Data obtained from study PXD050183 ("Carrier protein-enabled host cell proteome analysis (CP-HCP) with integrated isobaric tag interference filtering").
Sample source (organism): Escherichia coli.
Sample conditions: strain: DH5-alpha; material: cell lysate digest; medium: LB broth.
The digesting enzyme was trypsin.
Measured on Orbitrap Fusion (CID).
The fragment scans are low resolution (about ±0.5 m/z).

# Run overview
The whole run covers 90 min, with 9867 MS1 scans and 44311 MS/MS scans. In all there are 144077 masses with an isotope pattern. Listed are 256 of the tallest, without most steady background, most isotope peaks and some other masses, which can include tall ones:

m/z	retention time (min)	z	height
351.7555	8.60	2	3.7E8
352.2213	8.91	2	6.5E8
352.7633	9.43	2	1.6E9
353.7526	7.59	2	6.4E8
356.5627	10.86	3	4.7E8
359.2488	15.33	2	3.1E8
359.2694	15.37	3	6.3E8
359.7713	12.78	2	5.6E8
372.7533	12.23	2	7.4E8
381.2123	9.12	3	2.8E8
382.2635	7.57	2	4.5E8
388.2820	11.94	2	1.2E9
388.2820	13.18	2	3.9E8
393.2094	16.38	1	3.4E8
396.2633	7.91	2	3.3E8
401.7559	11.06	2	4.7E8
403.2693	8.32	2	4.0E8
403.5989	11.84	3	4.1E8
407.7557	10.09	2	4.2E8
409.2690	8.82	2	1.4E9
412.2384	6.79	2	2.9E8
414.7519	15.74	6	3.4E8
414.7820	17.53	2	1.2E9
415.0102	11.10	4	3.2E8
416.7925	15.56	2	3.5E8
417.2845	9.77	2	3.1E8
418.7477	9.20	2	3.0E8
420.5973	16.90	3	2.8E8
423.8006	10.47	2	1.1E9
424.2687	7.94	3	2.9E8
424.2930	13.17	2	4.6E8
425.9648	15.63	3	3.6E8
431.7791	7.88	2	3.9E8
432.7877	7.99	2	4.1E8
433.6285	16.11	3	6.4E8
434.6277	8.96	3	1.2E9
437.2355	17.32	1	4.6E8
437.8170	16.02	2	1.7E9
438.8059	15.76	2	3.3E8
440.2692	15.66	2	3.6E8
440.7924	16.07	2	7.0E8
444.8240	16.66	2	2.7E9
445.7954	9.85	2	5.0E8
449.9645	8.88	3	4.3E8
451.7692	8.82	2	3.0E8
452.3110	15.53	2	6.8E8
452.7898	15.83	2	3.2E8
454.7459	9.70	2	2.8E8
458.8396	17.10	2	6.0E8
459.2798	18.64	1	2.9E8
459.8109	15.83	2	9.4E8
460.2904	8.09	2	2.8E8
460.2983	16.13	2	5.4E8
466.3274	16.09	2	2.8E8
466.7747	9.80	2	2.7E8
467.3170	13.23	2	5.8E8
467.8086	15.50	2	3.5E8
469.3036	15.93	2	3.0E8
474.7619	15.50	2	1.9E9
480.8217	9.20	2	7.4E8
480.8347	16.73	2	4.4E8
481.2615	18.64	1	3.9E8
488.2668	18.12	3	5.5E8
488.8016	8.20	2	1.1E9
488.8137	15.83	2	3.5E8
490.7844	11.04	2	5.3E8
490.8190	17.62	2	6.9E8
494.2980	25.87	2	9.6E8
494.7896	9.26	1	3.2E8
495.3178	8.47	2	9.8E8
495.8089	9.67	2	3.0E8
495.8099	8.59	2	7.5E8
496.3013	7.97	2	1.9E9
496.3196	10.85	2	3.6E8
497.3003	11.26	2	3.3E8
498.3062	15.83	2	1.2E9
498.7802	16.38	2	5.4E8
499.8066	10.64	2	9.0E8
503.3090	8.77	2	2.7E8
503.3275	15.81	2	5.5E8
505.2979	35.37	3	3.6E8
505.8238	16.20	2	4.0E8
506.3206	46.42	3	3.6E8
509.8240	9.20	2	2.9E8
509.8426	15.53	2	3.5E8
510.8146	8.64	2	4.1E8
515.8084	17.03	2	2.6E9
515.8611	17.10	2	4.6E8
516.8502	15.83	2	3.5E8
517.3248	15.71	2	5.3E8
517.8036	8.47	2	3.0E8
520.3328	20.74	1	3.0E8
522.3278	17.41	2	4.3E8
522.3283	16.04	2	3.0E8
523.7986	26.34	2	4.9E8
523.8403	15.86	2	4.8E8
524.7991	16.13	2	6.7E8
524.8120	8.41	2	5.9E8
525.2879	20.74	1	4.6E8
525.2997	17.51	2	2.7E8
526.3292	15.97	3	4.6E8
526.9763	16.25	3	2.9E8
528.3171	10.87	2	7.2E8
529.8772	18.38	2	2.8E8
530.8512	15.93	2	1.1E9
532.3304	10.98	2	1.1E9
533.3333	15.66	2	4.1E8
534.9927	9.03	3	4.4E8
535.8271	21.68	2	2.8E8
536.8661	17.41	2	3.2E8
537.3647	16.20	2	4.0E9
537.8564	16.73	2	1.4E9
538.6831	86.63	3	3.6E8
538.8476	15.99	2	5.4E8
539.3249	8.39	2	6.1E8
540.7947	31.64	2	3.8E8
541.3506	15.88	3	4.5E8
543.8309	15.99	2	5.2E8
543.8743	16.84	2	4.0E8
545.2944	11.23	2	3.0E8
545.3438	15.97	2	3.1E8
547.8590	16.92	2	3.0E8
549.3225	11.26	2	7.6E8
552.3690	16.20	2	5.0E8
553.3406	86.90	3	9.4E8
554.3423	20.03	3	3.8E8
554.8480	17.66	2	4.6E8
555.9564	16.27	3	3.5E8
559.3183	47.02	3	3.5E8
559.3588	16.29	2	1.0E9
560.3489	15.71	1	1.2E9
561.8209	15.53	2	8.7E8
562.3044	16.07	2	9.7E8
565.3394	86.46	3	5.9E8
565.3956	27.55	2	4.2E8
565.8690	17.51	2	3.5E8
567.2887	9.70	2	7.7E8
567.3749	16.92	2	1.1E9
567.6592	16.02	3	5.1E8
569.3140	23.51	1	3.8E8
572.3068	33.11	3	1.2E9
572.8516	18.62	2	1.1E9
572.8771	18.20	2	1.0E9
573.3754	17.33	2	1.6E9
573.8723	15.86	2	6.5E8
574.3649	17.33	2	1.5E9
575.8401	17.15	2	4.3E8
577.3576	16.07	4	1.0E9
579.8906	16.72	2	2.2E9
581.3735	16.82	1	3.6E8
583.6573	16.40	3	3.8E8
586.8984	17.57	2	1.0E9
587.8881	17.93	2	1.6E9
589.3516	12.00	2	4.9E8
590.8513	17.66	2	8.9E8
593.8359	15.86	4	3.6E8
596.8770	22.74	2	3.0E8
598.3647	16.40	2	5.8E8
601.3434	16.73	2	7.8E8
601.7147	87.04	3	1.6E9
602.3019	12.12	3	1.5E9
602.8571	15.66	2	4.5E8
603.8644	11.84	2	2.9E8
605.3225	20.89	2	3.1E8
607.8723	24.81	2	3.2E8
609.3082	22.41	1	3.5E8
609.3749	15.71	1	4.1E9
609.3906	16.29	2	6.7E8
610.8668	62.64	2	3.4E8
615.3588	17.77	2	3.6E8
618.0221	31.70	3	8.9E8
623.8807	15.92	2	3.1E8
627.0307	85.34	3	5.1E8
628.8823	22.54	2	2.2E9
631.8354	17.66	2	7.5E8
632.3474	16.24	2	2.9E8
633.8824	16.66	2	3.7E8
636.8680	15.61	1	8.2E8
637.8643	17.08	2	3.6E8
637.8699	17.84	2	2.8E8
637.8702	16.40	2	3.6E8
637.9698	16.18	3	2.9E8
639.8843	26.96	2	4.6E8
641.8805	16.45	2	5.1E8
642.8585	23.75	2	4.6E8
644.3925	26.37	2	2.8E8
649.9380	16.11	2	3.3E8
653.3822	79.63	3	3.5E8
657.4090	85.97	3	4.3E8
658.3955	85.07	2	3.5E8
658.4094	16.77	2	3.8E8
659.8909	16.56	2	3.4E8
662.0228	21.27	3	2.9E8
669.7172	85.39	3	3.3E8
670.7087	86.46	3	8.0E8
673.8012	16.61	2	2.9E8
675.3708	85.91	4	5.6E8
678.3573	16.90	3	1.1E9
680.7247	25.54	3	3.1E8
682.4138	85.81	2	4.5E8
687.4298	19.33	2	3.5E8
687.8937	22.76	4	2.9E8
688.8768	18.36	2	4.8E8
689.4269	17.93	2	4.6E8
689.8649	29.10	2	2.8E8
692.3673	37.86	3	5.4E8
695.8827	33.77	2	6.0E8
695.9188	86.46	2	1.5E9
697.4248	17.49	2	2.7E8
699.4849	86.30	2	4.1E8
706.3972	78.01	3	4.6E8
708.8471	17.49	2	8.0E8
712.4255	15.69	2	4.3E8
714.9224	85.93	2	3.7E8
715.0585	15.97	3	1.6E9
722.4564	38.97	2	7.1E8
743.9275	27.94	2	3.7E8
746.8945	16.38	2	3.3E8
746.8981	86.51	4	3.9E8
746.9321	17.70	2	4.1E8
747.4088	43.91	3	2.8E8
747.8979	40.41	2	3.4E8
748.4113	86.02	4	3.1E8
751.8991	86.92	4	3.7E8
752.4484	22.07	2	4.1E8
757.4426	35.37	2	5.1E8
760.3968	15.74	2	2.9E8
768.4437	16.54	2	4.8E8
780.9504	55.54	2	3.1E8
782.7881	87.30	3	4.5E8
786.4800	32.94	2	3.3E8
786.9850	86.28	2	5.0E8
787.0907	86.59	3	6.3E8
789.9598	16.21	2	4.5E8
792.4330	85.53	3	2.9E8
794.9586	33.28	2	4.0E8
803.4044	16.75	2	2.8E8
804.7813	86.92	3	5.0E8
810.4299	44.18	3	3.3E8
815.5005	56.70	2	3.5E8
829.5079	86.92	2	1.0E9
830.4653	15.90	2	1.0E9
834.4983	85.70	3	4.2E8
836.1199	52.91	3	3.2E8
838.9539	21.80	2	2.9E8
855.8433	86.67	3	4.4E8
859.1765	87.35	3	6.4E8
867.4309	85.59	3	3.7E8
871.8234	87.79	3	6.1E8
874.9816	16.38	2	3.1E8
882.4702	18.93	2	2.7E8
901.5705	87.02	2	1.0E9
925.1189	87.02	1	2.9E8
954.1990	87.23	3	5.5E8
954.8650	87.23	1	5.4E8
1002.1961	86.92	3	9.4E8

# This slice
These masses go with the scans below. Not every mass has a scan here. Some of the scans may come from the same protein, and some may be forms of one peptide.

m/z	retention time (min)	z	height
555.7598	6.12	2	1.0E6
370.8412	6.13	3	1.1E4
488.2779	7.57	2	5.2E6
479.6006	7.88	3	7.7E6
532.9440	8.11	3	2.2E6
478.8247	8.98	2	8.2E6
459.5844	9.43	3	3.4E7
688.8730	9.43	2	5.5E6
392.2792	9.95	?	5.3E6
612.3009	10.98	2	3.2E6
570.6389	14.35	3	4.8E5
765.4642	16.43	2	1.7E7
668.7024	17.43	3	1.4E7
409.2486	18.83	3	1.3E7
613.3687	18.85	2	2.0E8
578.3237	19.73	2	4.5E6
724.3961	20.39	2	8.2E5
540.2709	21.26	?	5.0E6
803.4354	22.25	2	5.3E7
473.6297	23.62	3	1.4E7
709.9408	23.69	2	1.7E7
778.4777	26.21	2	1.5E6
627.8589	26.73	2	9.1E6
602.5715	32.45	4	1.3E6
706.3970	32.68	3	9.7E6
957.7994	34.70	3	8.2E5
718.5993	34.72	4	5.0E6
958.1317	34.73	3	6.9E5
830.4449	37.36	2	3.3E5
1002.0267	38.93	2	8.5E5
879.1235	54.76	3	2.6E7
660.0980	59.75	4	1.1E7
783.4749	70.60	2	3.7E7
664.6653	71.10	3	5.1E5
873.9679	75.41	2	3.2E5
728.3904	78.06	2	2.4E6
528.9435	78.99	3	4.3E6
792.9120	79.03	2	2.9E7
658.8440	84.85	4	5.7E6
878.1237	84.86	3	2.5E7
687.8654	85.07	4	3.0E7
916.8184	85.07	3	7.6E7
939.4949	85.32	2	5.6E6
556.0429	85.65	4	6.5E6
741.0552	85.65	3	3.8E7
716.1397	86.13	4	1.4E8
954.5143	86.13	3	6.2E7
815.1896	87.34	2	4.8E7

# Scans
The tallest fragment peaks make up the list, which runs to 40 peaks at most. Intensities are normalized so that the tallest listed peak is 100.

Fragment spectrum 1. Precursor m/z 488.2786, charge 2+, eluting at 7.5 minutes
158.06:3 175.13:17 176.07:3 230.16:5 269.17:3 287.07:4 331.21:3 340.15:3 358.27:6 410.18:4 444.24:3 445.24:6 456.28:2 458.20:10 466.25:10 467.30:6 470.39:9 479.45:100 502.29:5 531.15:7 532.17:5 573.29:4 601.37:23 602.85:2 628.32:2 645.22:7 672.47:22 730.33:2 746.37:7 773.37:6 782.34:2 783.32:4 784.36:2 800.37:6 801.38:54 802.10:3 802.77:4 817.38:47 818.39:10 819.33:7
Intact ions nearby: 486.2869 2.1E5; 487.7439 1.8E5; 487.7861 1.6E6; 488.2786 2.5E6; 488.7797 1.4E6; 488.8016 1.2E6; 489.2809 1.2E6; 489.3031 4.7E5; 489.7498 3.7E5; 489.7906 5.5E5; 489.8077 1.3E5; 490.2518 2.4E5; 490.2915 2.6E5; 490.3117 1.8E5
Likeliest peptide: [TMT6plex]-TNGVAER, probable
Fragment matches: y1 (175.13); b1 (331.21); b2 (445.24); b3 (502.29); b4 (601.37); b5 (672.47); b6 (801.38); y1-NH3 (158.06); y2-NH3 (287.07); y4-H2O (456.28); y6-NH3 (628.32); b6-H2O (783.32); parent-H2O^2 (479.45)

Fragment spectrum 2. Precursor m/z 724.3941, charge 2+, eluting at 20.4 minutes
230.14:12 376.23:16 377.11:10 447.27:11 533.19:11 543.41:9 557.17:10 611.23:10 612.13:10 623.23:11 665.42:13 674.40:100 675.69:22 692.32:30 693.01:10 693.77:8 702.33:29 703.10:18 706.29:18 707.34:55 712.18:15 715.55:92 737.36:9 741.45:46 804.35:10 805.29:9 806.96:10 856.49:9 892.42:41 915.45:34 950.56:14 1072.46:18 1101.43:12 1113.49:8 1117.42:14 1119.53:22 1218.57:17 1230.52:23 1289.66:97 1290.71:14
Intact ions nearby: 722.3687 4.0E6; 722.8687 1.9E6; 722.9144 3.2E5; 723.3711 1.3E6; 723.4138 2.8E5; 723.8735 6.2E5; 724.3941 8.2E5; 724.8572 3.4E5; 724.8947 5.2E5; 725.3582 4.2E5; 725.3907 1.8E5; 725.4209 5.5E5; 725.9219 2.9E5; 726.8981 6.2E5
Likeliest peptide: [TMT6plex]-TFNDYMAK[TMT6plex], secure
Fragment matches: y1 (376.23); y2 (447.27); y4 (741.45); y5 (856.49); y7 (1117.42); b4 (707.34); b7 (1072.46); parent-H2O^2 (715.55)

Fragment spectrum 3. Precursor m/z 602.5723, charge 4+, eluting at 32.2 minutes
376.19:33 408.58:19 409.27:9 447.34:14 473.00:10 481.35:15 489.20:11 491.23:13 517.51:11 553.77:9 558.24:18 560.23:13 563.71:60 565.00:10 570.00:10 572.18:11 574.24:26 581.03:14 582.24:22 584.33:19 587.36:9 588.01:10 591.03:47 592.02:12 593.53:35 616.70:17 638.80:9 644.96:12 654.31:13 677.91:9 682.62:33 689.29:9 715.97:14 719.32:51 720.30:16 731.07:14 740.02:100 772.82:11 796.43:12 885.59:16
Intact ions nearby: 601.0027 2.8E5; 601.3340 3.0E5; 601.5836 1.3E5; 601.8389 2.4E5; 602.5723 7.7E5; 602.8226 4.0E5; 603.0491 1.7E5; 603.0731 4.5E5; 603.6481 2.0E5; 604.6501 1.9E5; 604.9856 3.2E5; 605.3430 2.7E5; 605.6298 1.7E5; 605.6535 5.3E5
Likeliest peptide: [TMT6plex]-GTTDDPIDSLEHHAEIAK[TMT6plex], secure
Fragment matches: y1 (376.19); y2 (447.34); y3 (560.23); y4 (689.29); y9^2 (638.80); y10^2 (682.62); y11^2 (740.02); y12^2 (796.43); y13^3 (563.71); b3 (489.20); b5 (719.32); b5 iso1 (720.30)

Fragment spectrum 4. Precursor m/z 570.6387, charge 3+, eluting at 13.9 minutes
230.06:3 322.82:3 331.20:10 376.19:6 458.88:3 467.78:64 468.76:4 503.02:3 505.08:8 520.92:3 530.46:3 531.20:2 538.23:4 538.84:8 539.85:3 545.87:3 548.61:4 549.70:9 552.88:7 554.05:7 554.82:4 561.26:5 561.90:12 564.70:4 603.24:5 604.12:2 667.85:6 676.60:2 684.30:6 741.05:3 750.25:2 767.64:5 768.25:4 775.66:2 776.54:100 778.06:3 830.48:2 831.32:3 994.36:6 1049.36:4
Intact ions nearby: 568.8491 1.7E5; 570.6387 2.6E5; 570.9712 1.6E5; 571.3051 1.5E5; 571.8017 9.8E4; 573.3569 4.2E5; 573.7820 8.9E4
Likeliest peptide: [TMT6plex]-LC[Carbamidomethyl]TGDASDREK[TMT6plex], secure
Fragment matches: y1 (376.19); y2 (505.08); y4 (776.54); y10^2 (684.30); b9^2 (603.24); b10^2 (667.85); y3^2 or b4^2 (331.20); y6^2 or b7^2 (467.78)

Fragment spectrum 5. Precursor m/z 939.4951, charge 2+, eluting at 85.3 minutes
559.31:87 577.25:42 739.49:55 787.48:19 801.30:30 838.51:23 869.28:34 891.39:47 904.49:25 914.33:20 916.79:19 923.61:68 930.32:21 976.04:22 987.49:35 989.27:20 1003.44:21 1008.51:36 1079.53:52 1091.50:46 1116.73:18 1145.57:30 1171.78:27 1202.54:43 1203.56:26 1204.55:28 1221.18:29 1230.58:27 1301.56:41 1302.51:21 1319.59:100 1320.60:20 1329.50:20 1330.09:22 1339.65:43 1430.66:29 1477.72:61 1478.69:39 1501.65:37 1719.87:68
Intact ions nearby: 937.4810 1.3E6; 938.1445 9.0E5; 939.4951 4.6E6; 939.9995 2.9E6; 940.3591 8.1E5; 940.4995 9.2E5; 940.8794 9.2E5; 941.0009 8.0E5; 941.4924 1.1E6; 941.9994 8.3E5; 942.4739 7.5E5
Likeliest peptide: [TMT6plex]-FAEANEAELDSILAR, secure
Fragment matches: y5 (559.31); y7 (787.48); y9 (987.49); y10 (1116.73); y11 (1230.58); y12 (1301.56); y13 (1430.66); y14 (1501.65); b3 (577.25); b6 (891.39); b8 (1091.50); b9 (1204.55); b10 (1319.59); parent-H2O^2 (930.32); b10 iso1 (1320.60)

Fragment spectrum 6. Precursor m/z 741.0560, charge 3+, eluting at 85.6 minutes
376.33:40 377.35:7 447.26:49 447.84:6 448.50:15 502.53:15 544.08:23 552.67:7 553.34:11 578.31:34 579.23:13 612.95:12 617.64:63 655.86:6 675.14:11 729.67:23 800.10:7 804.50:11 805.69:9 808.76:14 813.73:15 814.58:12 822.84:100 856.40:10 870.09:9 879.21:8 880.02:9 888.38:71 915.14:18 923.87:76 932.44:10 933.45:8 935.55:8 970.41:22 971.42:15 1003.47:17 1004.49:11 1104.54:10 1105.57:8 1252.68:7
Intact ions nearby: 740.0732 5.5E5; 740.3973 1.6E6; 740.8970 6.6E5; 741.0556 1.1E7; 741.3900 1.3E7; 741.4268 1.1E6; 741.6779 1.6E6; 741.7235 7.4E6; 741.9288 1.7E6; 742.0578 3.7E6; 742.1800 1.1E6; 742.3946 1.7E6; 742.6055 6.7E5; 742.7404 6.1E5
Compared with scan 2, the neutral mass is about 773.37 Da heavier. Recurring here: scan 2's y1, y2 and y5.
Likeliest peptide: [TMT6plex]-AFNIEQATFNDYMAK[TMT6plex], secure
Fragment matches: y1 (376.33); y2 (447.26); y3 (578.31); y5 (856.40); y6 (970.41); b5 (804.50); b6 (932.44); b7 (1003.47); b7^2 (502.53); b8 (1104.54); b8^2 (552.67); b12^2 (822.84); b13^2 (888.38); b14^2 (923.87); y1 iso1 (377.35); y3 iso1 (579.23); b6 iso1 (933.45); y6 iso1 (971.42); b7 iso1 (1004.49); b8 iso1 (1105.57)

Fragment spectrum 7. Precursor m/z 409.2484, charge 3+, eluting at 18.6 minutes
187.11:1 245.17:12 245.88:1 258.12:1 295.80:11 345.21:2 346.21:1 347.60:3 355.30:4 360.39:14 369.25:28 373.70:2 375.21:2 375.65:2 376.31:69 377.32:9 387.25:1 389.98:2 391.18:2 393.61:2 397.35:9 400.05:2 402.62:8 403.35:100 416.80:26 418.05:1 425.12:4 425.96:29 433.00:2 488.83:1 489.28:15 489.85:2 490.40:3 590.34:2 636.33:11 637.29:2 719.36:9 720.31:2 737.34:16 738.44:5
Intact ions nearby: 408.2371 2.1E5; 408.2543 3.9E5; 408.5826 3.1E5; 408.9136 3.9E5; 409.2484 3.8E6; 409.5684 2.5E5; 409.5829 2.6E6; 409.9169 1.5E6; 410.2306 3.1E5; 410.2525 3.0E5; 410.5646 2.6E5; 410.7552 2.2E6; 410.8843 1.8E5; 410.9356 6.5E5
Likeliest peptide: [TMT6plex]-DGSFTIK[TMT6plex], secure
Fragment matches: y1 (376.31); y3^2 (295.80); b1 (345.21); b4 (636.33); b5 (737.34); b6^2 (425.96); b5-H2O (719.36); b6-H2O^2 (416.80); y2^2 or b3^2 (245.17); b5-H2O^2 or y4-H2O^2 (360.39); y4^2 or b5^2 (369.25); b3 or y2 (489.28); parent-H2O^3 (403.35); y1 iso1 (377.32); b4 iso1 (637.29); b5-H2O iso1 (720.31); b5 iso1 (738.44)

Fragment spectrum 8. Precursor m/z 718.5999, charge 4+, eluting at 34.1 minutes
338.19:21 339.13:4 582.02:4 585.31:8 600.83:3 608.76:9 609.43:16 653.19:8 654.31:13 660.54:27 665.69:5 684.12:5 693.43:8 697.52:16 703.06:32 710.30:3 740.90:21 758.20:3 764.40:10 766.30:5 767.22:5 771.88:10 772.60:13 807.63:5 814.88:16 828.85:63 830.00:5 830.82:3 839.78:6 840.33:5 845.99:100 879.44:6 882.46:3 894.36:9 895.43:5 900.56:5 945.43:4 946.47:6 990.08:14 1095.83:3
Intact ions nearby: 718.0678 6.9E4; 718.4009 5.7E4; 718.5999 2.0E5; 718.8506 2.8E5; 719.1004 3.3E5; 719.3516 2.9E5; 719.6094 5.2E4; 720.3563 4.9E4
Likeliest peptide: [TMT6plex]-DQPIFDYHC[Carbamidomethyl]HLPPQQIAEDYR, secure
Fragment matches: y2 (338.19); y4 (582.02); y5 (653.19); y6 (766.30); y7 (894.36); y10^2 (608.76); y14^2 (882.46); b6 (945.43); b10^2 (771.88); b11^2 (828.85); b12^3 (585.31); b17^3 (764.40); b15^3 or b9^2 (703.06); y7 iso1 (895.43)

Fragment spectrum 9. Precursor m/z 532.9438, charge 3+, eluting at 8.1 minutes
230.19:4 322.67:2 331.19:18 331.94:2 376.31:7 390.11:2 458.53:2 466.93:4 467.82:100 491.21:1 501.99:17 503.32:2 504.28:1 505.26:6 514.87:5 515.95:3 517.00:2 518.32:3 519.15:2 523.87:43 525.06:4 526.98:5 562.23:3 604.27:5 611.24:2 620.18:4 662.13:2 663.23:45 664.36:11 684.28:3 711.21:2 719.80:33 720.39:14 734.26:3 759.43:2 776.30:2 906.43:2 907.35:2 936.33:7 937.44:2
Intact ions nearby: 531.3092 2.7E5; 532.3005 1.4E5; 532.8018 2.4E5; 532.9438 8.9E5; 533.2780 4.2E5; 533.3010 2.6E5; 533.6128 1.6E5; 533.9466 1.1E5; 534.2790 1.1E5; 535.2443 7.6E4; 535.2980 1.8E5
Likeliest peptide: [TMT6plex]-C[Carbamidomethyl]TGDASDREK[TMT6plex], secure
Fragment matches: y1 (376.31); y2 (505.26); y3^2 (331.19); y6^2 (467.82); y9^2 (604.27); b1 (390.11); b2 (491.21); b4 (663.23); b5 (734.26); b7 (936.33); parent-H2O^3 (526.98); b4 iso1 (664.36); b7 iso1 (937.44)

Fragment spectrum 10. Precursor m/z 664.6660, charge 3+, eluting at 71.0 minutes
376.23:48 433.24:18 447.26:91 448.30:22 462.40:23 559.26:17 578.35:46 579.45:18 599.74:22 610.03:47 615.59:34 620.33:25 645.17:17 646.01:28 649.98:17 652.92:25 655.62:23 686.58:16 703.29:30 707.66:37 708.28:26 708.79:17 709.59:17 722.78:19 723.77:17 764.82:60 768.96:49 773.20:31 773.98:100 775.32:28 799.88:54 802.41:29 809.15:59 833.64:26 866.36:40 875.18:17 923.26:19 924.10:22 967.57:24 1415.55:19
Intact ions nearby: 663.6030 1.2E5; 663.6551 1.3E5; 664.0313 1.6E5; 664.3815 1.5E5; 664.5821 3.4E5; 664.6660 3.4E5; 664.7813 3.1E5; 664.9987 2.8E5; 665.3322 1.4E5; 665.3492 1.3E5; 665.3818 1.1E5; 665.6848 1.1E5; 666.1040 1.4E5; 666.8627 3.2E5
Relative to scan 6, the neutral mass is about 229.17 Da lighter. Shared peaks include that scan's y1, y2 and y3. Shifted by that mass, divided by the ion's charge: scan 6's b6 to 703.29, b14^2 to 809.15.
Likeliest peptide: AFNIEQATFNDYMAK[TMT6plex], secure
Fragment matches: y1 (376.23); y2 (447.26); y3 (578.35); y7^2 (559.26); y8^2 (610.03); y9^2 (645.17); y10^2 (709.59); y11^2 (773.98); b6 (703.29); b12^2 (707.66); b13^2 (773.20); b14^2 (809.15); b14-H2O^2 (799.88); y2 iso1 (448.30); y3 iso1 (579.45)

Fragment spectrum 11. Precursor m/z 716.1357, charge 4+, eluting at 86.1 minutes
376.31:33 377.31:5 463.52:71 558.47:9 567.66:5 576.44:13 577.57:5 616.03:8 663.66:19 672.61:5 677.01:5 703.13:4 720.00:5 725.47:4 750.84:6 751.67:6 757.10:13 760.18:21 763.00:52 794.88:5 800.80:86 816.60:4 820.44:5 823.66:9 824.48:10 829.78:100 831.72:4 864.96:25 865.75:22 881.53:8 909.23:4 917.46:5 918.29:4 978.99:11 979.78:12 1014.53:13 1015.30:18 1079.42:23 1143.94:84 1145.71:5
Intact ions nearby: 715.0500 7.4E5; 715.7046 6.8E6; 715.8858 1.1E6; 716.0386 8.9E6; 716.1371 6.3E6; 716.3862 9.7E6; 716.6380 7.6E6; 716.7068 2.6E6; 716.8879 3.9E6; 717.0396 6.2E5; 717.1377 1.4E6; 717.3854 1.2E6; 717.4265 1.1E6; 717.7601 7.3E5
Likeliest peptide: [TMT6plex]-LLGPDVGFDSINDRPMAEELSK[TMT6plex], secure
Fragment matches: y1 (376.31); y2 (463.52); y3 (576.44); y10^2 (703.13); y11^2 (760.18); y14^2 (917.46); b5 (725.47); b6 (824.48); b7 (881.53); b11^2 (672.61); b14^2 (864.96); b16^2 (978.99); b17^2 (1014.53); b18^2 (1079.42); b19^2 (1143.94); y3-H2O (558.47); b11-H2O^2 (663.66); y1 iso1 (377.31); y3 iso1 (577.57)

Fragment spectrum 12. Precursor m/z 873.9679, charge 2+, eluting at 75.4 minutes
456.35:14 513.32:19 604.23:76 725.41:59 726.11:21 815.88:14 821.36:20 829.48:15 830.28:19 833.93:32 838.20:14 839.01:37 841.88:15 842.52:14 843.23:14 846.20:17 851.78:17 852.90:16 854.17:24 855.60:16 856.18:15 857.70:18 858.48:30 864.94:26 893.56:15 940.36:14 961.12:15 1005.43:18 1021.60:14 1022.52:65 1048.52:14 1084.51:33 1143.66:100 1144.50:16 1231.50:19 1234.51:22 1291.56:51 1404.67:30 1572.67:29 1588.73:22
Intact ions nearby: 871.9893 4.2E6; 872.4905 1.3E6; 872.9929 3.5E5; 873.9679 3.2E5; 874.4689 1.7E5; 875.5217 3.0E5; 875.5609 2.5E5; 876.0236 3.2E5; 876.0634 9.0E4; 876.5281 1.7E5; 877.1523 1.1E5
Likeliest peptide: [TMT6plex]-LLGPDVGFDSINDR, probable
Fragment matches: y5 (604.23); y9 (1022.52); y11 (1234.51); y12 (1291.56); y13 (1404.67); b2 (456.35); b3 (513.32); b5 (725.41); b9 (1143.66); b13 (1572.67); y9-NH3 (1005.43); parent-H2O^2 (864.94); b9 iso1 (1144.50)

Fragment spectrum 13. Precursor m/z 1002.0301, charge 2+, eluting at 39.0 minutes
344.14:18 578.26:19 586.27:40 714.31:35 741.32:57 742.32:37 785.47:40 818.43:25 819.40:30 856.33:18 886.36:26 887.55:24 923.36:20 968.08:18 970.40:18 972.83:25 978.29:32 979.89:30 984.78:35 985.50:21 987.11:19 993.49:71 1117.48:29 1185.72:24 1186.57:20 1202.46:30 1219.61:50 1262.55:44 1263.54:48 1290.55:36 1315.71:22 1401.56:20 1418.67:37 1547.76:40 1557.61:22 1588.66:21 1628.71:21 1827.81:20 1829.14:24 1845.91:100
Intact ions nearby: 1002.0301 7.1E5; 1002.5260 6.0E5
Relative to scan 6, the neutral mass is about 218.10 Da lighter. The peaks in common include that scan's y3, y5 and y6. Moved by the same mass: that scan's b5 to 586.27 (b3 here), b6 to 714.31 (b4 here), b7 to 785.47 (b5 here), b8 to 886.36 (b6 here).
Likeliest peptide: [TMT6plex]-NIEQATFNDYMAK[TMT6plex], secure
Fragment matches: y3 (578.26); y4 (741.32); y5 (856.33); y6 (970.40); y7 (1117.48); b1 (344.14); b3 (586.27); b4 (714.31); b5 (785.47); b6 (886.36); b9 (1262.55)

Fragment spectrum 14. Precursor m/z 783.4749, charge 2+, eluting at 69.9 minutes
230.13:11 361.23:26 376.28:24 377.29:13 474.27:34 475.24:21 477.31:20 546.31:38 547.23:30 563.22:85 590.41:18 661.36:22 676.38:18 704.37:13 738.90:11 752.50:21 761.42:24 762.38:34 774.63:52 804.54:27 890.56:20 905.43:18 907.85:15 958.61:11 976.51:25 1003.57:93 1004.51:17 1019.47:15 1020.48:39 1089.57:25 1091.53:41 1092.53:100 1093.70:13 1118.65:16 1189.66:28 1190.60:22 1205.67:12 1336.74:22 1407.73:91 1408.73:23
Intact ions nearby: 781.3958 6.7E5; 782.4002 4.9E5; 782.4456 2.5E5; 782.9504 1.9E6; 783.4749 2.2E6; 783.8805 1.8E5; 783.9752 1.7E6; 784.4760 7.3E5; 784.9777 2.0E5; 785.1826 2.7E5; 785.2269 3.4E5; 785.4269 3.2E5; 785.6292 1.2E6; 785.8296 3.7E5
Likeliest peptide: [TMT6plex]-FADLQTALTK[TMT6plex], secure
Fragment matches: y1 (376.28); y2 (477.31); y3 (590.41); y4 (661.36); y5 (762.38); y6 (890.56); y7 (1003.57); y8 (1118.65); y9 (1189.66); b3 (563.22); b4 (676.38); b5 (804.54); b6 (905.43); b7 (976.51); b8 (1089.57); parent-H2O^2 (774.63); y7 iso1 (1004.51)

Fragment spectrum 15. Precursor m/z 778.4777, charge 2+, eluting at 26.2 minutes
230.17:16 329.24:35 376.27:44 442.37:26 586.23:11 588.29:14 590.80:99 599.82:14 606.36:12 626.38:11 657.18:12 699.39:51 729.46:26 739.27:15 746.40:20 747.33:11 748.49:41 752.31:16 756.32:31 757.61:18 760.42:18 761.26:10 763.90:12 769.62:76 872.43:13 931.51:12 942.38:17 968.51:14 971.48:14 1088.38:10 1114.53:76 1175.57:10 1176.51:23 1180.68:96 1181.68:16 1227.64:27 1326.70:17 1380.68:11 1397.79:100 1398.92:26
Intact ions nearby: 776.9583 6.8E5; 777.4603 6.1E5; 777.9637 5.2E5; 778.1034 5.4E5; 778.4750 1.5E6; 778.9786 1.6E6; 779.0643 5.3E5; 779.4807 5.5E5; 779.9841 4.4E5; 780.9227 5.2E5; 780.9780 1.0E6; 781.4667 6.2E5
Likeliest peptide: [TMT6plex]-VLPSWRPDK[TMT6plex], favoured
Fragment matches: y1 (376.27); y3 (588.29); y7 (1114.53); y8 (1227.64); b1 (329.24); b2 (442.37); b4 (626.38); b6 (968.51); b8 (1180.68); b8^2 (590.80); parent-H2O^2 (769.62); b8 iso1 (1181.68)

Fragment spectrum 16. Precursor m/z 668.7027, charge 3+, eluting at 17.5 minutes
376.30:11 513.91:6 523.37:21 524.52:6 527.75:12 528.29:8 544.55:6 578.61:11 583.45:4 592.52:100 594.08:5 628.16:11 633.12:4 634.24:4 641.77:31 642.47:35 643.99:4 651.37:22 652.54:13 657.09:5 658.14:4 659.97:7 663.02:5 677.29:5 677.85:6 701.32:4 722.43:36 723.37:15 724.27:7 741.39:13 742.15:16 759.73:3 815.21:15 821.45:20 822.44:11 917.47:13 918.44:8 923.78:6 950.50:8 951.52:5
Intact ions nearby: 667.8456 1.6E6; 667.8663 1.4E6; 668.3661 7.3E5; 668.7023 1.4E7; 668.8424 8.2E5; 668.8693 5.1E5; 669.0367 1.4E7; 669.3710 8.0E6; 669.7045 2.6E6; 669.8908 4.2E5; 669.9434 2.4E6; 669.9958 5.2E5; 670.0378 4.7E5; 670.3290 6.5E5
Likeliest peptide: [TMT6plex]-AGETLSEHEVAQFK[TMT6plex], secure
Fragment matches: y1 (376.30); y2 (523.37); y3 (651.37); y4 (722.43); y5 (821.45); y6 (950.50); b5 (701.32); b7 (917.47); b8^2 (527.75); b9^2 (592.52); b10^2 (641.77); b11^2 (677.29); b12^2 (741.39); b13^2 or y12-H2O^2 (815.21); y2 iso1 (524.52); y4 iso1 (723.37); y5 iso1 (822.44); b7 iso1 (918.44); y6 iso1 (951.52)

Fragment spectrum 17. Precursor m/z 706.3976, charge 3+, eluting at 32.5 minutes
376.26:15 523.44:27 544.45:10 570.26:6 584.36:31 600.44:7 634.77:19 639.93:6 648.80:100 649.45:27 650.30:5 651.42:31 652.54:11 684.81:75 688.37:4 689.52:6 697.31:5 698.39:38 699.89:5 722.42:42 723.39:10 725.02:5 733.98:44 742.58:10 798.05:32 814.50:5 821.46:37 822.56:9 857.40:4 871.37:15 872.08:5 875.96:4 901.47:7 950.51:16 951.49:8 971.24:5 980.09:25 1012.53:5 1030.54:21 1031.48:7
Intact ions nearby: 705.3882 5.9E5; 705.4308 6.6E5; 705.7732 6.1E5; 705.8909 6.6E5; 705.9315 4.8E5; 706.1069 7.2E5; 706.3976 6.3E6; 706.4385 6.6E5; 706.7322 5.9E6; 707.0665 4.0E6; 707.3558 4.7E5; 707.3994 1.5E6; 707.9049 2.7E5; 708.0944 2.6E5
Compared with scan 16, the neutral mass is about 113.08 Da heavier. Shared peaks include that scan's y1, y2, y3, y4, y5 and y6. Moved by the same mass, divided by the ion's charge: that scan's b5 to 814.50 (b6 here), b7 to 1030.54 (b8 here), b8^2 to 584.36 (b9^2 here), b9^2 to 648.80 (b10^2 here), b10^2 to 698.39 (b11^2 here).
Likeliest peptide: [TMT6plex]-LAGETLSEHEVAQFK[TMT6plex], secure
Fragment matches: y1 (376.26); y2 (523.44); y3 (651.42); y4 (722.42); y5 (821.46); y6 (950.51); y7^2 (544.45); b6 (814.50); b7 (901.47); b8 (1030.54); b9^2 (584.36); b10^2 (648.80); b11^2 (698.39); b12^2 (733.98); b13^2 (798.05); b14^2 (871.37); y10-H2O^2 (699.89); b8-H2O (1012.53); b10-H2O^2 (639.93); b11-H2O^2 (689.52); b12-H2O^2 (725.02); y4 iso1 (723.39); y5 iso1 (822.56); y6 iso1 (951.49); b8 iso1 (1031.48)

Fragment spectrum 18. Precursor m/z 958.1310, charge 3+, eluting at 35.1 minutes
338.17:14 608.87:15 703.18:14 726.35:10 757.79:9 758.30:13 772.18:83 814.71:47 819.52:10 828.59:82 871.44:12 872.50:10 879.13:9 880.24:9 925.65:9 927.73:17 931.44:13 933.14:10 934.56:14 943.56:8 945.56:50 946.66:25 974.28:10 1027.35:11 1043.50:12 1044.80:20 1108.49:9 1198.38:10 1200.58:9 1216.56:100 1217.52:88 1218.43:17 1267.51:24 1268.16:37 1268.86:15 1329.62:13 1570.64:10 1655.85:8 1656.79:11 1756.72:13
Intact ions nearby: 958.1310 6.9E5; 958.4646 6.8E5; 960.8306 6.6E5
Likeliest peptide: [TMT6plex]-DQPIFDYHC[Carbamidomethyl]HLPPQQIAEDYR picked at isotope +1, favoured
Fragment matches: y2 (338.17); y10 (1216.56); y10^2 (608.87); y11 (1329.62); b6 (945.56); b7 (1108.49); b10^2 (772.18); b11 (1655.85); b11^2 (828.59); b13^2 (925.65); b19^2 (1267.51); b11-H2O^2 (819.52); b6 iso1 (946.66); y10 iso1 (1217.52)

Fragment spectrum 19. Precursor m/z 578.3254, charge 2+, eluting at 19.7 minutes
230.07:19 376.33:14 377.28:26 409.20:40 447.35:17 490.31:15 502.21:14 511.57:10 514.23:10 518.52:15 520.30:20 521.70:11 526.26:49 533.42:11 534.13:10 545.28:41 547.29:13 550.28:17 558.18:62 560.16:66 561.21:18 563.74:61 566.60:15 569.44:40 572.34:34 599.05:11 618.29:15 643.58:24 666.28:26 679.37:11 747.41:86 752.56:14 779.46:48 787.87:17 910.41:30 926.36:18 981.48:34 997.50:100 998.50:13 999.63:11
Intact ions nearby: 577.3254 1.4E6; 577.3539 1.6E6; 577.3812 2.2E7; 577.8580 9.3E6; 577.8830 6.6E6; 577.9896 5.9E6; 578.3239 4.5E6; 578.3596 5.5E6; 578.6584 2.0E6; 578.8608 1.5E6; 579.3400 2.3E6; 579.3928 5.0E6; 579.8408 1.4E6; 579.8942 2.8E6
Likeliest peptide: [TMT6plex]-FLGAEYAR, secure
Fragment matches: y3 (409.20); y6 (666.28); y7 (779.46); b1 (377.28); b2 (490.31); b3 (547.29); b4 (618.29); b5 (747.41); b6 (910.41); b7 (981.48); parent-H2O^2 (569.44)

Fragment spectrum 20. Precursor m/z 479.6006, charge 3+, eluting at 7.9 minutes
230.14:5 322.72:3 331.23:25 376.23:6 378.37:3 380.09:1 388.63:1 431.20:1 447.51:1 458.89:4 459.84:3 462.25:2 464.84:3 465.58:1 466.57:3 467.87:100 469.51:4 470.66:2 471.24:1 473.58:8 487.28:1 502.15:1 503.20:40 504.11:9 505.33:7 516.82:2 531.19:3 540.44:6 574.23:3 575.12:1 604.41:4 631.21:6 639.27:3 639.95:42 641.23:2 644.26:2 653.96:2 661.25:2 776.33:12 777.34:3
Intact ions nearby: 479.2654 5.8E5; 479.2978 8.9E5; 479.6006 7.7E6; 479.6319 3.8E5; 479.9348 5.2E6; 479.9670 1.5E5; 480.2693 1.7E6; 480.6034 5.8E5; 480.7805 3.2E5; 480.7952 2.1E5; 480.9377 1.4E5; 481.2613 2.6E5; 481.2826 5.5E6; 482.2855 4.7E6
Compared with scan 9, the neutral mass is about 160.03 Da lighter. The peaks in common include scan 9's y1 and y6^2. Moved by the same mass: that scan's b4 to 503.20 (b3 here), b5 to 574.23 (b4 here).
Likeliest peptide: [TMT6plex]-TGDASDREK[TMT6plex], secure
Fragment matches: y1 (376.23); y6^2 (467.87); b3 (503.20); b4 (574.23); b5 (661.25); b8^2 (531.19); b1 or b5^2 (331.23); b6 or y4 (776.33); parent-H2O^3 (473.58); b3 iso1 (504.11); b4 iso1 (575.12)

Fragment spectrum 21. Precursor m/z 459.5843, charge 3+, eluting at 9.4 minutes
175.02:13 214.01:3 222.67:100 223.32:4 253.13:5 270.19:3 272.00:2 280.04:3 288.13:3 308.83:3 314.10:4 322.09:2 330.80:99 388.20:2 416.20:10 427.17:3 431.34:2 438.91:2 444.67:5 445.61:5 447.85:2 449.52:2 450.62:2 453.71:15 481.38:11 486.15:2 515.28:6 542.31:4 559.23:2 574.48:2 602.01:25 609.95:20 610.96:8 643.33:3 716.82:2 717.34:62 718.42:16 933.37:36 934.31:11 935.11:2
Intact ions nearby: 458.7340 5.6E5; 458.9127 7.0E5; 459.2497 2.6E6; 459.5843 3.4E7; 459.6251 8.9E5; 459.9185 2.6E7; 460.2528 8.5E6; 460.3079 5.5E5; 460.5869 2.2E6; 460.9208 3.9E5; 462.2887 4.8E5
Likeliest peptide: [TMT6plex]-GEVSDTDIRR, secure
Fragment matches: y1 (175.02); y3^2 (222.67); y4 (559.23); y4^2 (280.04); y5^2 (330.80); y8^2 (481.38); b2 (416.20); b3 (515.28); b5 (717.34); b7 (933.37); b9^2 (602.01); y2-NH3 (314.10); y3-NH3 (427.17); y4-NH3 (542.31); y5-NH3 (643.33); parent-H2O^3 (453.71); b5 iso1 (718.42); b7 iso1 (934.31)

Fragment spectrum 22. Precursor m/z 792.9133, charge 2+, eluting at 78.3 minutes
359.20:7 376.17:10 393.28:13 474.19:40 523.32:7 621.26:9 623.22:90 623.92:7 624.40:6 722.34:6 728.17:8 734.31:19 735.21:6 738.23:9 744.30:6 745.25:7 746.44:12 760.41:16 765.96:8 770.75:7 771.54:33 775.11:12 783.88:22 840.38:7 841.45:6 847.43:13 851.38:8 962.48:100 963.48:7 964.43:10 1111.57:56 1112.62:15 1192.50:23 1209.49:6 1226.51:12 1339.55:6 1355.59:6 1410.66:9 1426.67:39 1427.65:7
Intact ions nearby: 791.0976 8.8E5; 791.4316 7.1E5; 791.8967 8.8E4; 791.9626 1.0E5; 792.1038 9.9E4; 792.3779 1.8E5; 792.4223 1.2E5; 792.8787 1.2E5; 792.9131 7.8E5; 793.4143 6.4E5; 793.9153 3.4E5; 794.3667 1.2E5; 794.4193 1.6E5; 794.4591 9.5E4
Likeliest peptide: [TMT6plex]-EDFLLDTEFAR, secure
Fragment matches: y3 (393.28); y5 (623.22); y6 (738.23); y7 (851.38); y8 (964.43); y9 (1111.57); y10 (1226.51); b1 (359.20); b2 (474.19); b3 (621.26); b4 (734.31); b5 (847.43); b6 (962.48); b8 (1192.50); b9 (1339.55); b10 (1410.66); y3-NH3 (376.17); y10-NH3 (1209.49); parent-H2O^2 (783.88); b4 iso1 (735.21); b6 iso1 (963.48); y9 iso1 (1112.62)

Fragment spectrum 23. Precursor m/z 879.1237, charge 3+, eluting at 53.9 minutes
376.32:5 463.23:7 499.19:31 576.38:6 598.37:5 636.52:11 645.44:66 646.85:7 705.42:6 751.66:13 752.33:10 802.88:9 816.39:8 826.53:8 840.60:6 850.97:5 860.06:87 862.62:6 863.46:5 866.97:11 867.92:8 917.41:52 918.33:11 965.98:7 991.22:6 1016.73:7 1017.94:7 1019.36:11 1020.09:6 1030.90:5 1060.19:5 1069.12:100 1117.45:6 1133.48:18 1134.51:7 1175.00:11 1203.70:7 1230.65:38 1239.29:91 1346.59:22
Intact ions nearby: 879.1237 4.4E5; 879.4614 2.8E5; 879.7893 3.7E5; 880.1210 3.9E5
Against scan 11, this peptide measures about 226.16 Da lighter. Shared peaks include scan 11's y1, y2 and y3. Moved by the same mass, divided by the ion's charge: scan 11's b5 to 499.19 (b3 here), b6 to 598.37 (b4 here), b14^2 to 752.33 (b12^2 here), b18^2 to 965.98 (b16^2 here), b19^2 to 1030.90 (b17^2 here).
Likeliest peptide: [TMT6plex]-GPDVGFDSINDRPMAEELSK[TMT6plex], secure
Fragment matches: y1 (376.32); y2 (463.23); y3 (576.38); y4 (705.42); y8 (1133.48); y9^2 (645.44); y13^2 (860.06); y15^2 (991.22); y16^2 (1019.36); y17^2 (1069.12); y19^2 (1175.00); b3 (499.19); b4 (598.37); b11 (1346.59); b12^2 (752.33); b16^2 (965.98); b17^2 (1030.90); y13-H2O^2 (850.97); b7 or y14^2 (917.41); y8 iso1 (1134.51)

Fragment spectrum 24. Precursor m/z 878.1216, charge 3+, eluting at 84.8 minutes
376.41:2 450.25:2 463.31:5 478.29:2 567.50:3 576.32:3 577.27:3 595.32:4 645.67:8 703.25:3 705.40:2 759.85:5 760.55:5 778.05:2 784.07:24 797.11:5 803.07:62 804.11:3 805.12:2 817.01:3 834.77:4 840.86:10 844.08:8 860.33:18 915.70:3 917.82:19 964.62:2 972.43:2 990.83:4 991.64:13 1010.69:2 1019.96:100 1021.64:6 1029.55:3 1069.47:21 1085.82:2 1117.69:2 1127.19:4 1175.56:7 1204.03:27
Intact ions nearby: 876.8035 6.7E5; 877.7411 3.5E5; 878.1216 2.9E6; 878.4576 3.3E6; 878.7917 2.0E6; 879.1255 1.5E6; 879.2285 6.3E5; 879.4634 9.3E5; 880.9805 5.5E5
Relative to scan 11, the neutral mass is about 229.17 Da lighter. The peaks in common include scan 11's y1, y2, y3, y11^2 and y14^2. Moved by the same mass, divided by the ion's charge: that scan's b6 to 595.32, b18^2 to 964.62.
Likeliest peptide: LLGPDVGFDSINDRPMAEELSK[TMT6plex], secure
Fragment matches: y1 (376.41); y2 (463.31); y3 (576.32); y4 (705.40); y11^2 (759.85); y13^2 (860.33); y14^2 (917.82); y17^2 (1069.47); y19^3 (784.07); y20^2 (1204.03); y20^3 (803.07); y21^3 (840.86); b6 (595.32); b18^2 (964.62); b5-H2O (478.29); y16^2 or b19-H2O^2 (1019.96)

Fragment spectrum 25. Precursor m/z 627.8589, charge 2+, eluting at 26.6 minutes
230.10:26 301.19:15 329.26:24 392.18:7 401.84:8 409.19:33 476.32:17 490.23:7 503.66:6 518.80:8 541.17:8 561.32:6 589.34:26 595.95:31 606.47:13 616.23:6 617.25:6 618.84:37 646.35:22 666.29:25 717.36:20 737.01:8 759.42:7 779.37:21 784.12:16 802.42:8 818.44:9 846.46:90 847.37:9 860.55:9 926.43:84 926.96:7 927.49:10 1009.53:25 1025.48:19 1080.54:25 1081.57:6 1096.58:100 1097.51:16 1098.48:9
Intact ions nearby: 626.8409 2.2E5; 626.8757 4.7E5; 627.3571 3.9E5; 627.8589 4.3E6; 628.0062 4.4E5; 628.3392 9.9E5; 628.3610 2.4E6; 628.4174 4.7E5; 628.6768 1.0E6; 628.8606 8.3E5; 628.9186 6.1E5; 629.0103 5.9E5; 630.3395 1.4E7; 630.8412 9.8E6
Relative to scan 19, the neutral mass is about 99.07 Da heavier. Shared peaks include scan 19's y3, y6 and y7. Shifted by that mass: that scan's b1 to 476.32 (b2 here), b2 to 589.34 (b3 here), b3 to 646.35 (b4 here), b4 to 717.36 (b5 here), b5 to 846.46 (b6 here).
Likeliest peptide: [TMT6plex]-VFLGAEYAR, secure
Fragment matches: y3 (409.19); y6 (666.29); y7 (779.37); y8 (926.43); b1 (329.26); b2 (476.32); b3 (589.34); b4 (646.35); b5 (717.36); b6 (846.46); b7 (1009.53); b8 (1080.54); y3-NH3 (392.18); a1 (301.19); a3 (561.32); a6 (818.44); parent-H2O^2 (618.84); b6 iso1 (847.37); b8 iso1 (1081.57)

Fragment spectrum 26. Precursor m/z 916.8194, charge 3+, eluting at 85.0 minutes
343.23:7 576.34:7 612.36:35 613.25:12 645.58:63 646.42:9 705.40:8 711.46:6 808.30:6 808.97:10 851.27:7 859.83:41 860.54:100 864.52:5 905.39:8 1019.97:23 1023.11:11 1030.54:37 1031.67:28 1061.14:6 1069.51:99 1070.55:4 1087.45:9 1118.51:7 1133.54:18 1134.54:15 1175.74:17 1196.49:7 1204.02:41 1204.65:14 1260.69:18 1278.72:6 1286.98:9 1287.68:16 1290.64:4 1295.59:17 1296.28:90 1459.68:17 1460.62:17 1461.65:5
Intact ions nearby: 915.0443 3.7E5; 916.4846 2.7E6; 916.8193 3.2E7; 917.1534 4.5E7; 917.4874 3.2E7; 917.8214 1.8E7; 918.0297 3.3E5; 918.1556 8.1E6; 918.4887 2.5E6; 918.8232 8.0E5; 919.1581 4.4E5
Compared with scan 11, this peptide measures about 113.08 Da lighter. The peaks in common include that scan's y3. Moved by the same mass, divided by the ion's charge: scan 11's b5 to 612.36 (b4 here), b6 to 711.46 (b5 here), b14^2 to 808.30 (b13^2 here), b19^2 to 1087.45 (b18^2 here).
Likeliest peptide: [TMT6plex]-LGPDVGFDSINDRPMAEELSK[TMT6plex], probable
Fragment matches: y3 (576.34); y4 (705.40); y6 (905.39); y8 (1133.54); y9^2 (645.58); y13^2 (859.83); y16^2 (1019.97); y17^2 (1069.51); y20^2 (1204.02); b1 (343.23); b4 (612.36); b5 (711.46); b8 (1030.54); b12 (1459.68); b13^2 (808.30); b18^2 (1087.45); b4 iso1 (613.25); b8 iso1 (1031.67); y8 iso1 (1134.54); b12 iso1 (1460.62)

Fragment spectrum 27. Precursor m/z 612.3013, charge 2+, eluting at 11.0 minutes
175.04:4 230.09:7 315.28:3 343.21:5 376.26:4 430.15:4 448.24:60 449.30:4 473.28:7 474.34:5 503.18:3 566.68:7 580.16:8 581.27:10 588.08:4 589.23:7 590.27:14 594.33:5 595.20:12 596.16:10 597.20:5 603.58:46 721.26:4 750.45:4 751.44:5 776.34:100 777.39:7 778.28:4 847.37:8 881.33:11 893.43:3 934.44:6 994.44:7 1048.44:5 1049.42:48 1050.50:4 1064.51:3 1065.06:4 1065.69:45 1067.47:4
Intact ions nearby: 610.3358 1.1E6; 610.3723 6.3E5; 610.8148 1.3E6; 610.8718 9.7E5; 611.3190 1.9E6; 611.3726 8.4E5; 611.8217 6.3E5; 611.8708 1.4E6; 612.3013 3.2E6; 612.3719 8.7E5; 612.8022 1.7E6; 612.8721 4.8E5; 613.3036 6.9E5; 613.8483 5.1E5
Likeliest peptide: [TMT6plex]-LC[Carbamidomethyl]TGDASDR, secure
Fragment matches: y1 (175.04); y4 (448.24); y7 (721.26); y8 (881.33); b1 (343.21); b2 (503.18); b5 (776.34); b6 (847.37); b7 (934.44); b8 (1049.42); y4-H2O (430.15); a1 (315.28); parent-H2O^2 (603.58); y4 iso1 (449.30); b5 iso1 (777.39); b8 iso1 (1050.50)

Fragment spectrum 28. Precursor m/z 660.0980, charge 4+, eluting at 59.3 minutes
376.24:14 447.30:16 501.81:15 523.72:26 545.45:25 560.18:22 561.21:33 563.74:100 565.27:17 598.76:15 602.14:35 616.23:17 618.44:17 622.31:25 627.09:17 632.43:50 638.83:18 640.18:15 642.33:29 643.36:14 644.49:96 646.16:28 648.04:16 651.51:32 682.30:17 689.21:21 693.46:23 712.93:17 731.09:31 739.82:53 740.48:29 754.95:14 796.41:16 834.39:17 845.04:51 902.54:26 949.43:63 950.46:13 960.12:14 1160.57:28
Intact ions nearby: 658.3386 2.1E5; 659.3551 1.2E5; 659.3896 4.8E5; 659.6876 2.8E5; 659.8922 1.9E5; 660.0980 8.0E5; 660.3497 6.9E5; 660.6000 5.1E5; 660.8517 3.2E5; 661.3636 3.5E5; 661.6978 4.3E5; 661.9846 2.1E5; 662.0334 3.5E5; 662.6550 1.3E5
Against scan 3, the neutral mass is about 230.10 Da heavier. Shared peaks include scan 3's y2, y3, y4, y9^2, y10^2, y11^2, y12^2 and y13^3. Moved by the same mass: that scan's b5 to 949.43 (b7 here).
Likeliest peptide: [TMT6plex]-MVGTTDDPIDSLEHHAEIAK[TMT6plex], secure
Fragment matches: y1 (376.24); y2 (447.30); y3 (560.18); y4 (689.21); y9^2 (638.83); y10^2 (682.30); y11^2 (739.82); y12^2 (796.41); y13^2 (845.04); y13^3 (563.74); y14^2 (902.54); y14^3 (602.14); y15^2 (960.12); b6 (834.39); b7 (949.43); b17^3 (693.46); b18^3 (731.09); b7 iso1 (950.46)

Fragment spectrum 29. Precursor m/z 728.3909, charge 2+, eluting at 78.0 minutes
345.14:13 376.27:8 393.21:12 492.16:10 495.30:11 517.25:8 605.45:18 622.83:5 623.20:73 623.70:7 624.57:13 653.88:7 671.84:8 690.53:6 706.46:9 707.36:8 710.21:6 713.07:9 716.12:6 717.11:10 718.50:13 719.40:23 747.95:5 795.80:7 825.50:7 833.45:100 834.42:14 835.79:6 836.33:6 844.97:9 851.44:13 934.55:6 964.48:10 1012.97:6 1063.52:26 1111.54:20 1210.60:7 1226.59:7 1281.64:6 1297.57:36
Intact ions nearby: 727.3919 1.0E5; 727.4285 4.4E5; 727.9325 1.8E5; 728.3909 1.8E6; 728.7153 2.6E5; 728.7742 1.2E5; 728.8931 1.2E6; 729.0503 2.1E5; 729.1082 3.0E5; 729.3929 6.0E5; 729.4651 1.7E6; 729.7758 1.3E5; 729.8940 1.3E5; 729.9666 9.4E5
Relative to scan 22, the neutral mass is about 129.04 Da lighter. Recurring here: that scan's y3, y5, y7, y8 and y9. Moved by the same mass: that scan's b2 to 345.14 (b1 here), b3 to 492.16 (b2 here), b4 to 605.45 (b3 here), b5 to 718.50 (b4 here), b6 to 833.45 (b5 here).
Likeliest peptide: [TMT6plex]-DFLLDTEFAR, secure
Fragment matches: y3 (393.21); y5 (623.20); y7 (851.44); y8 (964.48); y9 (1111.54); b1 (345.14); b2 (492.16); b3 (605.45); b4 (718.50); b5 (833.45); b6 (934.55); b7 (1063.52); b8 (1210.60); b9 (1281.64); y3-NH3 (376.27); a4 (690.53); parent-H2O^2 (719.40)

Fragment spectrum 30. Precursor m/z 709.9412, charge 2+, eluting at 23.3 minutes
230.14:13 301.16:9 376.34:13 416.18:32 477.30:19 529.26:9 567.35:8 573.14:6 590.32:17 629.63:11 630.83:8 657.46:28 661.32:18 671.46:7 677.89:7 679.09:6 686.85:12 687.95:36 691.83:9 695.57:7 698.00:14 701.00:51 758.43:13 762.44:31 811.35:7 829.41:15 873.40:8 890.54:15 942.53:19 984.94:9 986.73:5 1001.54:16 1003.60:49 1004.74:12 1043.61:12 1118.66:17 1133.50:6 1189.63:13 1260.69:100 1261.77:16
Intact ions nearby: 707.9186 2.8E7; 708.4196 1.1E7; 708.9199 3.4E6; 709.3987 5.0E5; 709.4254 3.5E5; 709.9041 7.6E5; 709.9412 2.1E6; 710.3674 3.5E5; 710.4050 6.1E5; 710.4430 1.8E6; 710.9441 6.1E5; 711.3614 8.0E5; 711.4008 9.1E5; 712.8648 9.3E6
Compared with scan 14, the neutral mass is about 147.07 Da lighter. Recurring here: scan 14's y1, y2, y3, y4, y5, y6, y7 and y8. Moved by the same mass: that scan's b3 to 416.18 (b2 here), b4 to 529.26 (b3 here), b5 to 657.46 (b4 here), b6 to 758.43 (b5 here), b7 to 829.41 (b6 here).
Likeliest peptide: [TMT6plex]-ADLQTALTK[TMT6plex], secure
Fragment matches: y1 (376.34); y2 (477.30); y3 (590.32); y4 (661.32); y5 (762.44); y6 (890.54); y7 (1003.60); y8 (1118.66); b1 (301.16); b2 (416.18); b3 (529.26); b4 (657.46); b5 (758.43); b6 (829.41); b7 (942.53); b8 (1043.61); y6-NH3 (873.40); y7-NH3 (986.73); b6-H2O (811.35); parent-H2O^2 (701.00); y7 iso1 (1004.74)

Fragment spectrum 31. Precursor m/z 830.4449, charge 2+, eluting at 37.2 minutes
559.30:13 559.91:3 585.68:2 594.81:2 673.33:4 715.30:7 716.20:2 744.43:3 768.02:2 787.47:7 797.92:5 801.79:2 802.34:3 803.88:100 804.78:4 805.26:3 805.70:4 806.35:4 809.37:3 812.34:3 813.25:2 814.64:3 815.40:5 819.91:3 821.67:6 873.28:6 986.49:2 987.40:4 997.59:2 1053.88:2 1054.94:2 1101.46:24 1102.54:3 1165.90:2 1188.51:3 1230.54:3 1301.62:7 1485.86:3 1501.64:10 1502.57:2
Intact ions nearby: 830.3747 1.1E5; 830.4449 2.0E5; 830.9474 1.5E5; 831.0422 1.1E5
Relative to scan 5, the neutral mass is about 218.10 Da lighter. The peaks in common include scan 5's y5, y7, y9 and y11. Shifted by that mass: scan 5's b6 to 673.33 (b4 here), b8 to 873.28 (b6 here), b9 to 986.49 (b7 here), b10 to 1101.46 (b8 here).
Likeliest peptide: [TMT6plex]-EANEAELDSILAR, secure
Fragment matches: y5 (559.30); y7 (787.47); y9 (987.40); y11 (1230.54); b4 (673.33); b5 (744.43); b6 (873.28); b7 (986.49); b8 (1101.46); b9 (1188.51); b8 iso1 (1102.54)

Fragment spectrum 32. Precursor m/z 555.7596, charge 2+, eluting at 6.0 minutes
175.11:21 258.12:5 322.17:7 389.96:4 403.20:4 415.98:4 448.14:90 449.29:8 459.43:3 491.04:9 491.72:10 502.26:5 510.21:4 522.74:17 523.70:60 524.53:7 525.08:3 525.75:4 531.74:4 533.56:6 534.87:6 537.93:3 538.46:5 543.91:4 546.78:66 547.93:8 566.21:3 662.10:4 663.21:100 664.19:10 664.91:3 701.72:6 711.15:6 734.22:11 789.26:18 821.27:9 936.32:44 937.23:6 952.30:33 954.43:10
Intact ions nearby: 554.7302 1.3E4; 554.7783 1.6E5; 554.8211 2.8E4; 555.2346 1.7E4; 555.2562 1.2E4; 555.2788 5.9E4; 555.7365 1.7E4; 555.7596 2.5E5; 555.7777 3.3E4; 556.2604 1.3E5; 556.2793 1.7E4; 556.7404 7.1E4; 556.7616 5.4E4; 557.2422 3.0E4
Against scan 27, the neutral mass is about 113.08 Da lighter. The peaks in common include scan 27's y1 and y4. Shifted by that mass: that scan's b5 to 663.21 (b4 here), b6 to 734.22 (b5 here), b7 to 821.27 (b6 here), b8 to 936.32 (b7 here).
Likeliest peptide: [TMT6plex]-C[Carbamidomethyl]TGDASDR, secure
Fragment matches: y1 (175.11); y4 (448.14); b2 (491.04); b4 (663.21); b5 (734.22); b6 (821.27); b7 (936.32); parent-H2O^2 (546.78); y4 iso1 (449.29); b4 iso1 (664.19); b7 iso1 (937.23)

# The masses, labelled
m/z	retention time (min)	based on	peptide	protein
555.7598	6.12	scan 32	[TMT6plex]-C[Carbamidomethyl]TGDASDR	uxaC
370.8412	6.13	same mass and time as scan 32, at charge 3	[TMT6plex]-C[Carbamidomethyl]TGDASDR	uxaC
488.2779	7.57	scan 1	[TMT6plex]-TNGVAER	uxaC
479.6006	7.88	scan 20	[TMT6plex]-TGDASDREK[TMT6plex]	uxaC
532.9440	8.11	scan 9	[TMT6plex]-C[Carbamidomethyl]TGDASDREK[TMT6plex]	uxaC
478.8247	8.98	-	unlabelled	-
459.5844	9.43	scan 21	[TMT6plex]-GEVSDTDIRR	uxaC
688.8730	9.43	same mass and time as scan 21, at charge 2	[TMT6plex]-GEVSDTDIRR	uxaC
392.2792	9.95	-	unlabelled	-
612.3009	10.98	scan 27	[TMT6plex]-LC[Carbamidomethyl]TGDASDR	uxaC
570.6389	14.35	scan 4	[TMT6plex]-LC[Carbamidomethyl]TGDASDREK[TMT6plex]	uxaC
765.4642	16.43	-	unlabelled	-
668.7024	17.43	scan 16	[TMT6plex]-AGETLSEHEVAQFK[TMT6plex]	uxaC
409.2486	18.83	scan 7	[TMT6plex]-DGSFTIK[TMT6plex]	uxaC
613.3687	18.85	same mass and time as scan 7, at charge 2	[TMT6plex]-DGSFTIK[TMT6plex]	uxaC
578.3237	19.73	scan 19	[TMT6plex]-FLGAEYAR	uxaC
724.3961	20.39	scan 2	[TMT6plex]-TFNDYMAK[TMT6plex]	uxaC
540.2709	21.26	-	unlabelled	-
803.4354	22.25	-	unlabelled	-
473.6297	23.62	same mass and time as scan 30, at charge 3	[TMT6plex]-ADLQTALTK[TMT6plex]	uxaC
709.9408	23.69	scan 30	[TMT6plex]-ADLQTALTK[TMT6plex]	uxaC
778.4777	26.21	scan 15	[TMT6plex]-VLPSWRPDK[TMT6plex] (uncertain)	uxaC, if the peptide is right
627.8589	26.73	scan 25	[TMT6plex]-VFLGAEYAR	uxaC
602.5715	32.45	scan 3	[TMT6plex]-GTTDDPIDSLEHHAEIAK[TMT6plex]	uxaC
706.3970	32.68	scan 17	[TMT6plex]-LAGETLSEHEVAQFK[TMT6plex]	uxaC
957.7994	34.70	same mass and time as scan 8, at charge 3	[TMT6plex]-DQPIFDYHC[Carbamidomethyl]HLPPQQIAEDYR	uxaC
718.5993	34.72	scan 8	[TMT6plex]-DQPIFDYHC[Carbamidomethyl]HLPPQQIAEDYR	uxaC
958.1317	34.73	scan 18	[TMT6plex]-DQPIFDYHC[Carbamidomethyl]HLPPQQIAEDYR picked at isotope +1 (uncertain)	uxaC, if the peptide is right
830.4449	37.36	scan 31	[TMT6plex]-EANEAELDSILAR	uxaC
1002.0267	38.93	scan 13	[TMT6plex]-NIEQATFNDYMAK[TMT6plex]	uxaC
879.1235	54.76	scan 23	[TMT6plex]-GPDVGFDSINDRPMAEELSK[TMT6plex]	uxaC
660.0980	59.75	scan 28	[TMT6plex]-MVGTTDDPIDSLEHHAEIAK[TMT6plex]	uxaC
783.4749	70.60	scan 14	[TMT6plex]-FADLQTALTK[TMT6plex]	uxaC
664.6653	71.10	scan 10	AFNIEQATFNDYMAK[TMT6plex]	uxaC
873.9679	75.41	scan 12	[TMT6plex]-LLGPDVGFDSINDR	uxaC
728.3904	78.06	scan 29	[TMT6plex]-DFLLDTEFAR	uxaC
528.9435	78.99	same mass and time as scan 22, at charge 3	[TMT6plex]-EDFLLDTEFAR	uxaC
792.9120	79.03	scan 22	[TMT6plex]-EDFLLDTEFAR	uxaC
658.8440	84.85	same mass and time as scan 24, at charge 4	LLGPDVGFDSINDRPMAEELSK[TMT6plex]	uxaC
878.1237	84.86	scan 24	LLGPDVGFDSINDRPMAEELSK[TMT6plex]	uxaC
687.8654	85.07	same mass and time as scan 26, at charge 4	[TMT6plex]-LGPDVGFDSINDRPMAEELSK[TMT6plex]	uxaC
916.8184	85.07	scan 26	[TMT6plex]-LGPDVGFDSINDRPMAEELSK[TMT6plex]	uxaC
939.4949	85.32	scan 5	[TMT6plex]-FAEANEAELDSILAR	uxaC
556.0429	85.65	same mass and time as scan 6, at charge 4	[TMT6plex]-AFNIEQATFNDYMAK[TMT6plex]	uxaC
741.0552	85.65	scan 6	[TMT6plex]-AFNIEQATFNDYMAK[TMT6plex]	uxaC
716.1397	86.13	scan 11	[TMT6plex]-LLGPDVGFDSINDRPMAEELSK[TMT6plex]	uxaC
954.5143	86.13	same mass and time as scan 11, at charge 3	[TMT6plex]-LLGPDVGFDSINDRPMAEELSK[TMT6plex]	uxaC
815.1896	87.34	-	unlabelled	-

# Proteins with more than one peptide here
- Scans 1, 2, 3, 4, 5, 6, 7, 8, 9, 10, 11, 12, 13, 14, 16, 17, 19, 20, 21, 22, 23, 24, 25, 26, 27, 28, 29, 30, 31 and 32: 28 peptides of Uronate isomerase (uxaC, P0A8G3). These scans cover residues 7-17, 26-46, 67-84, 153-179, 189-203, 205-224, 246-260, 262-276, 281-289 and 311-332 of its 470 residues. Scans 15 and 18 may belong here too.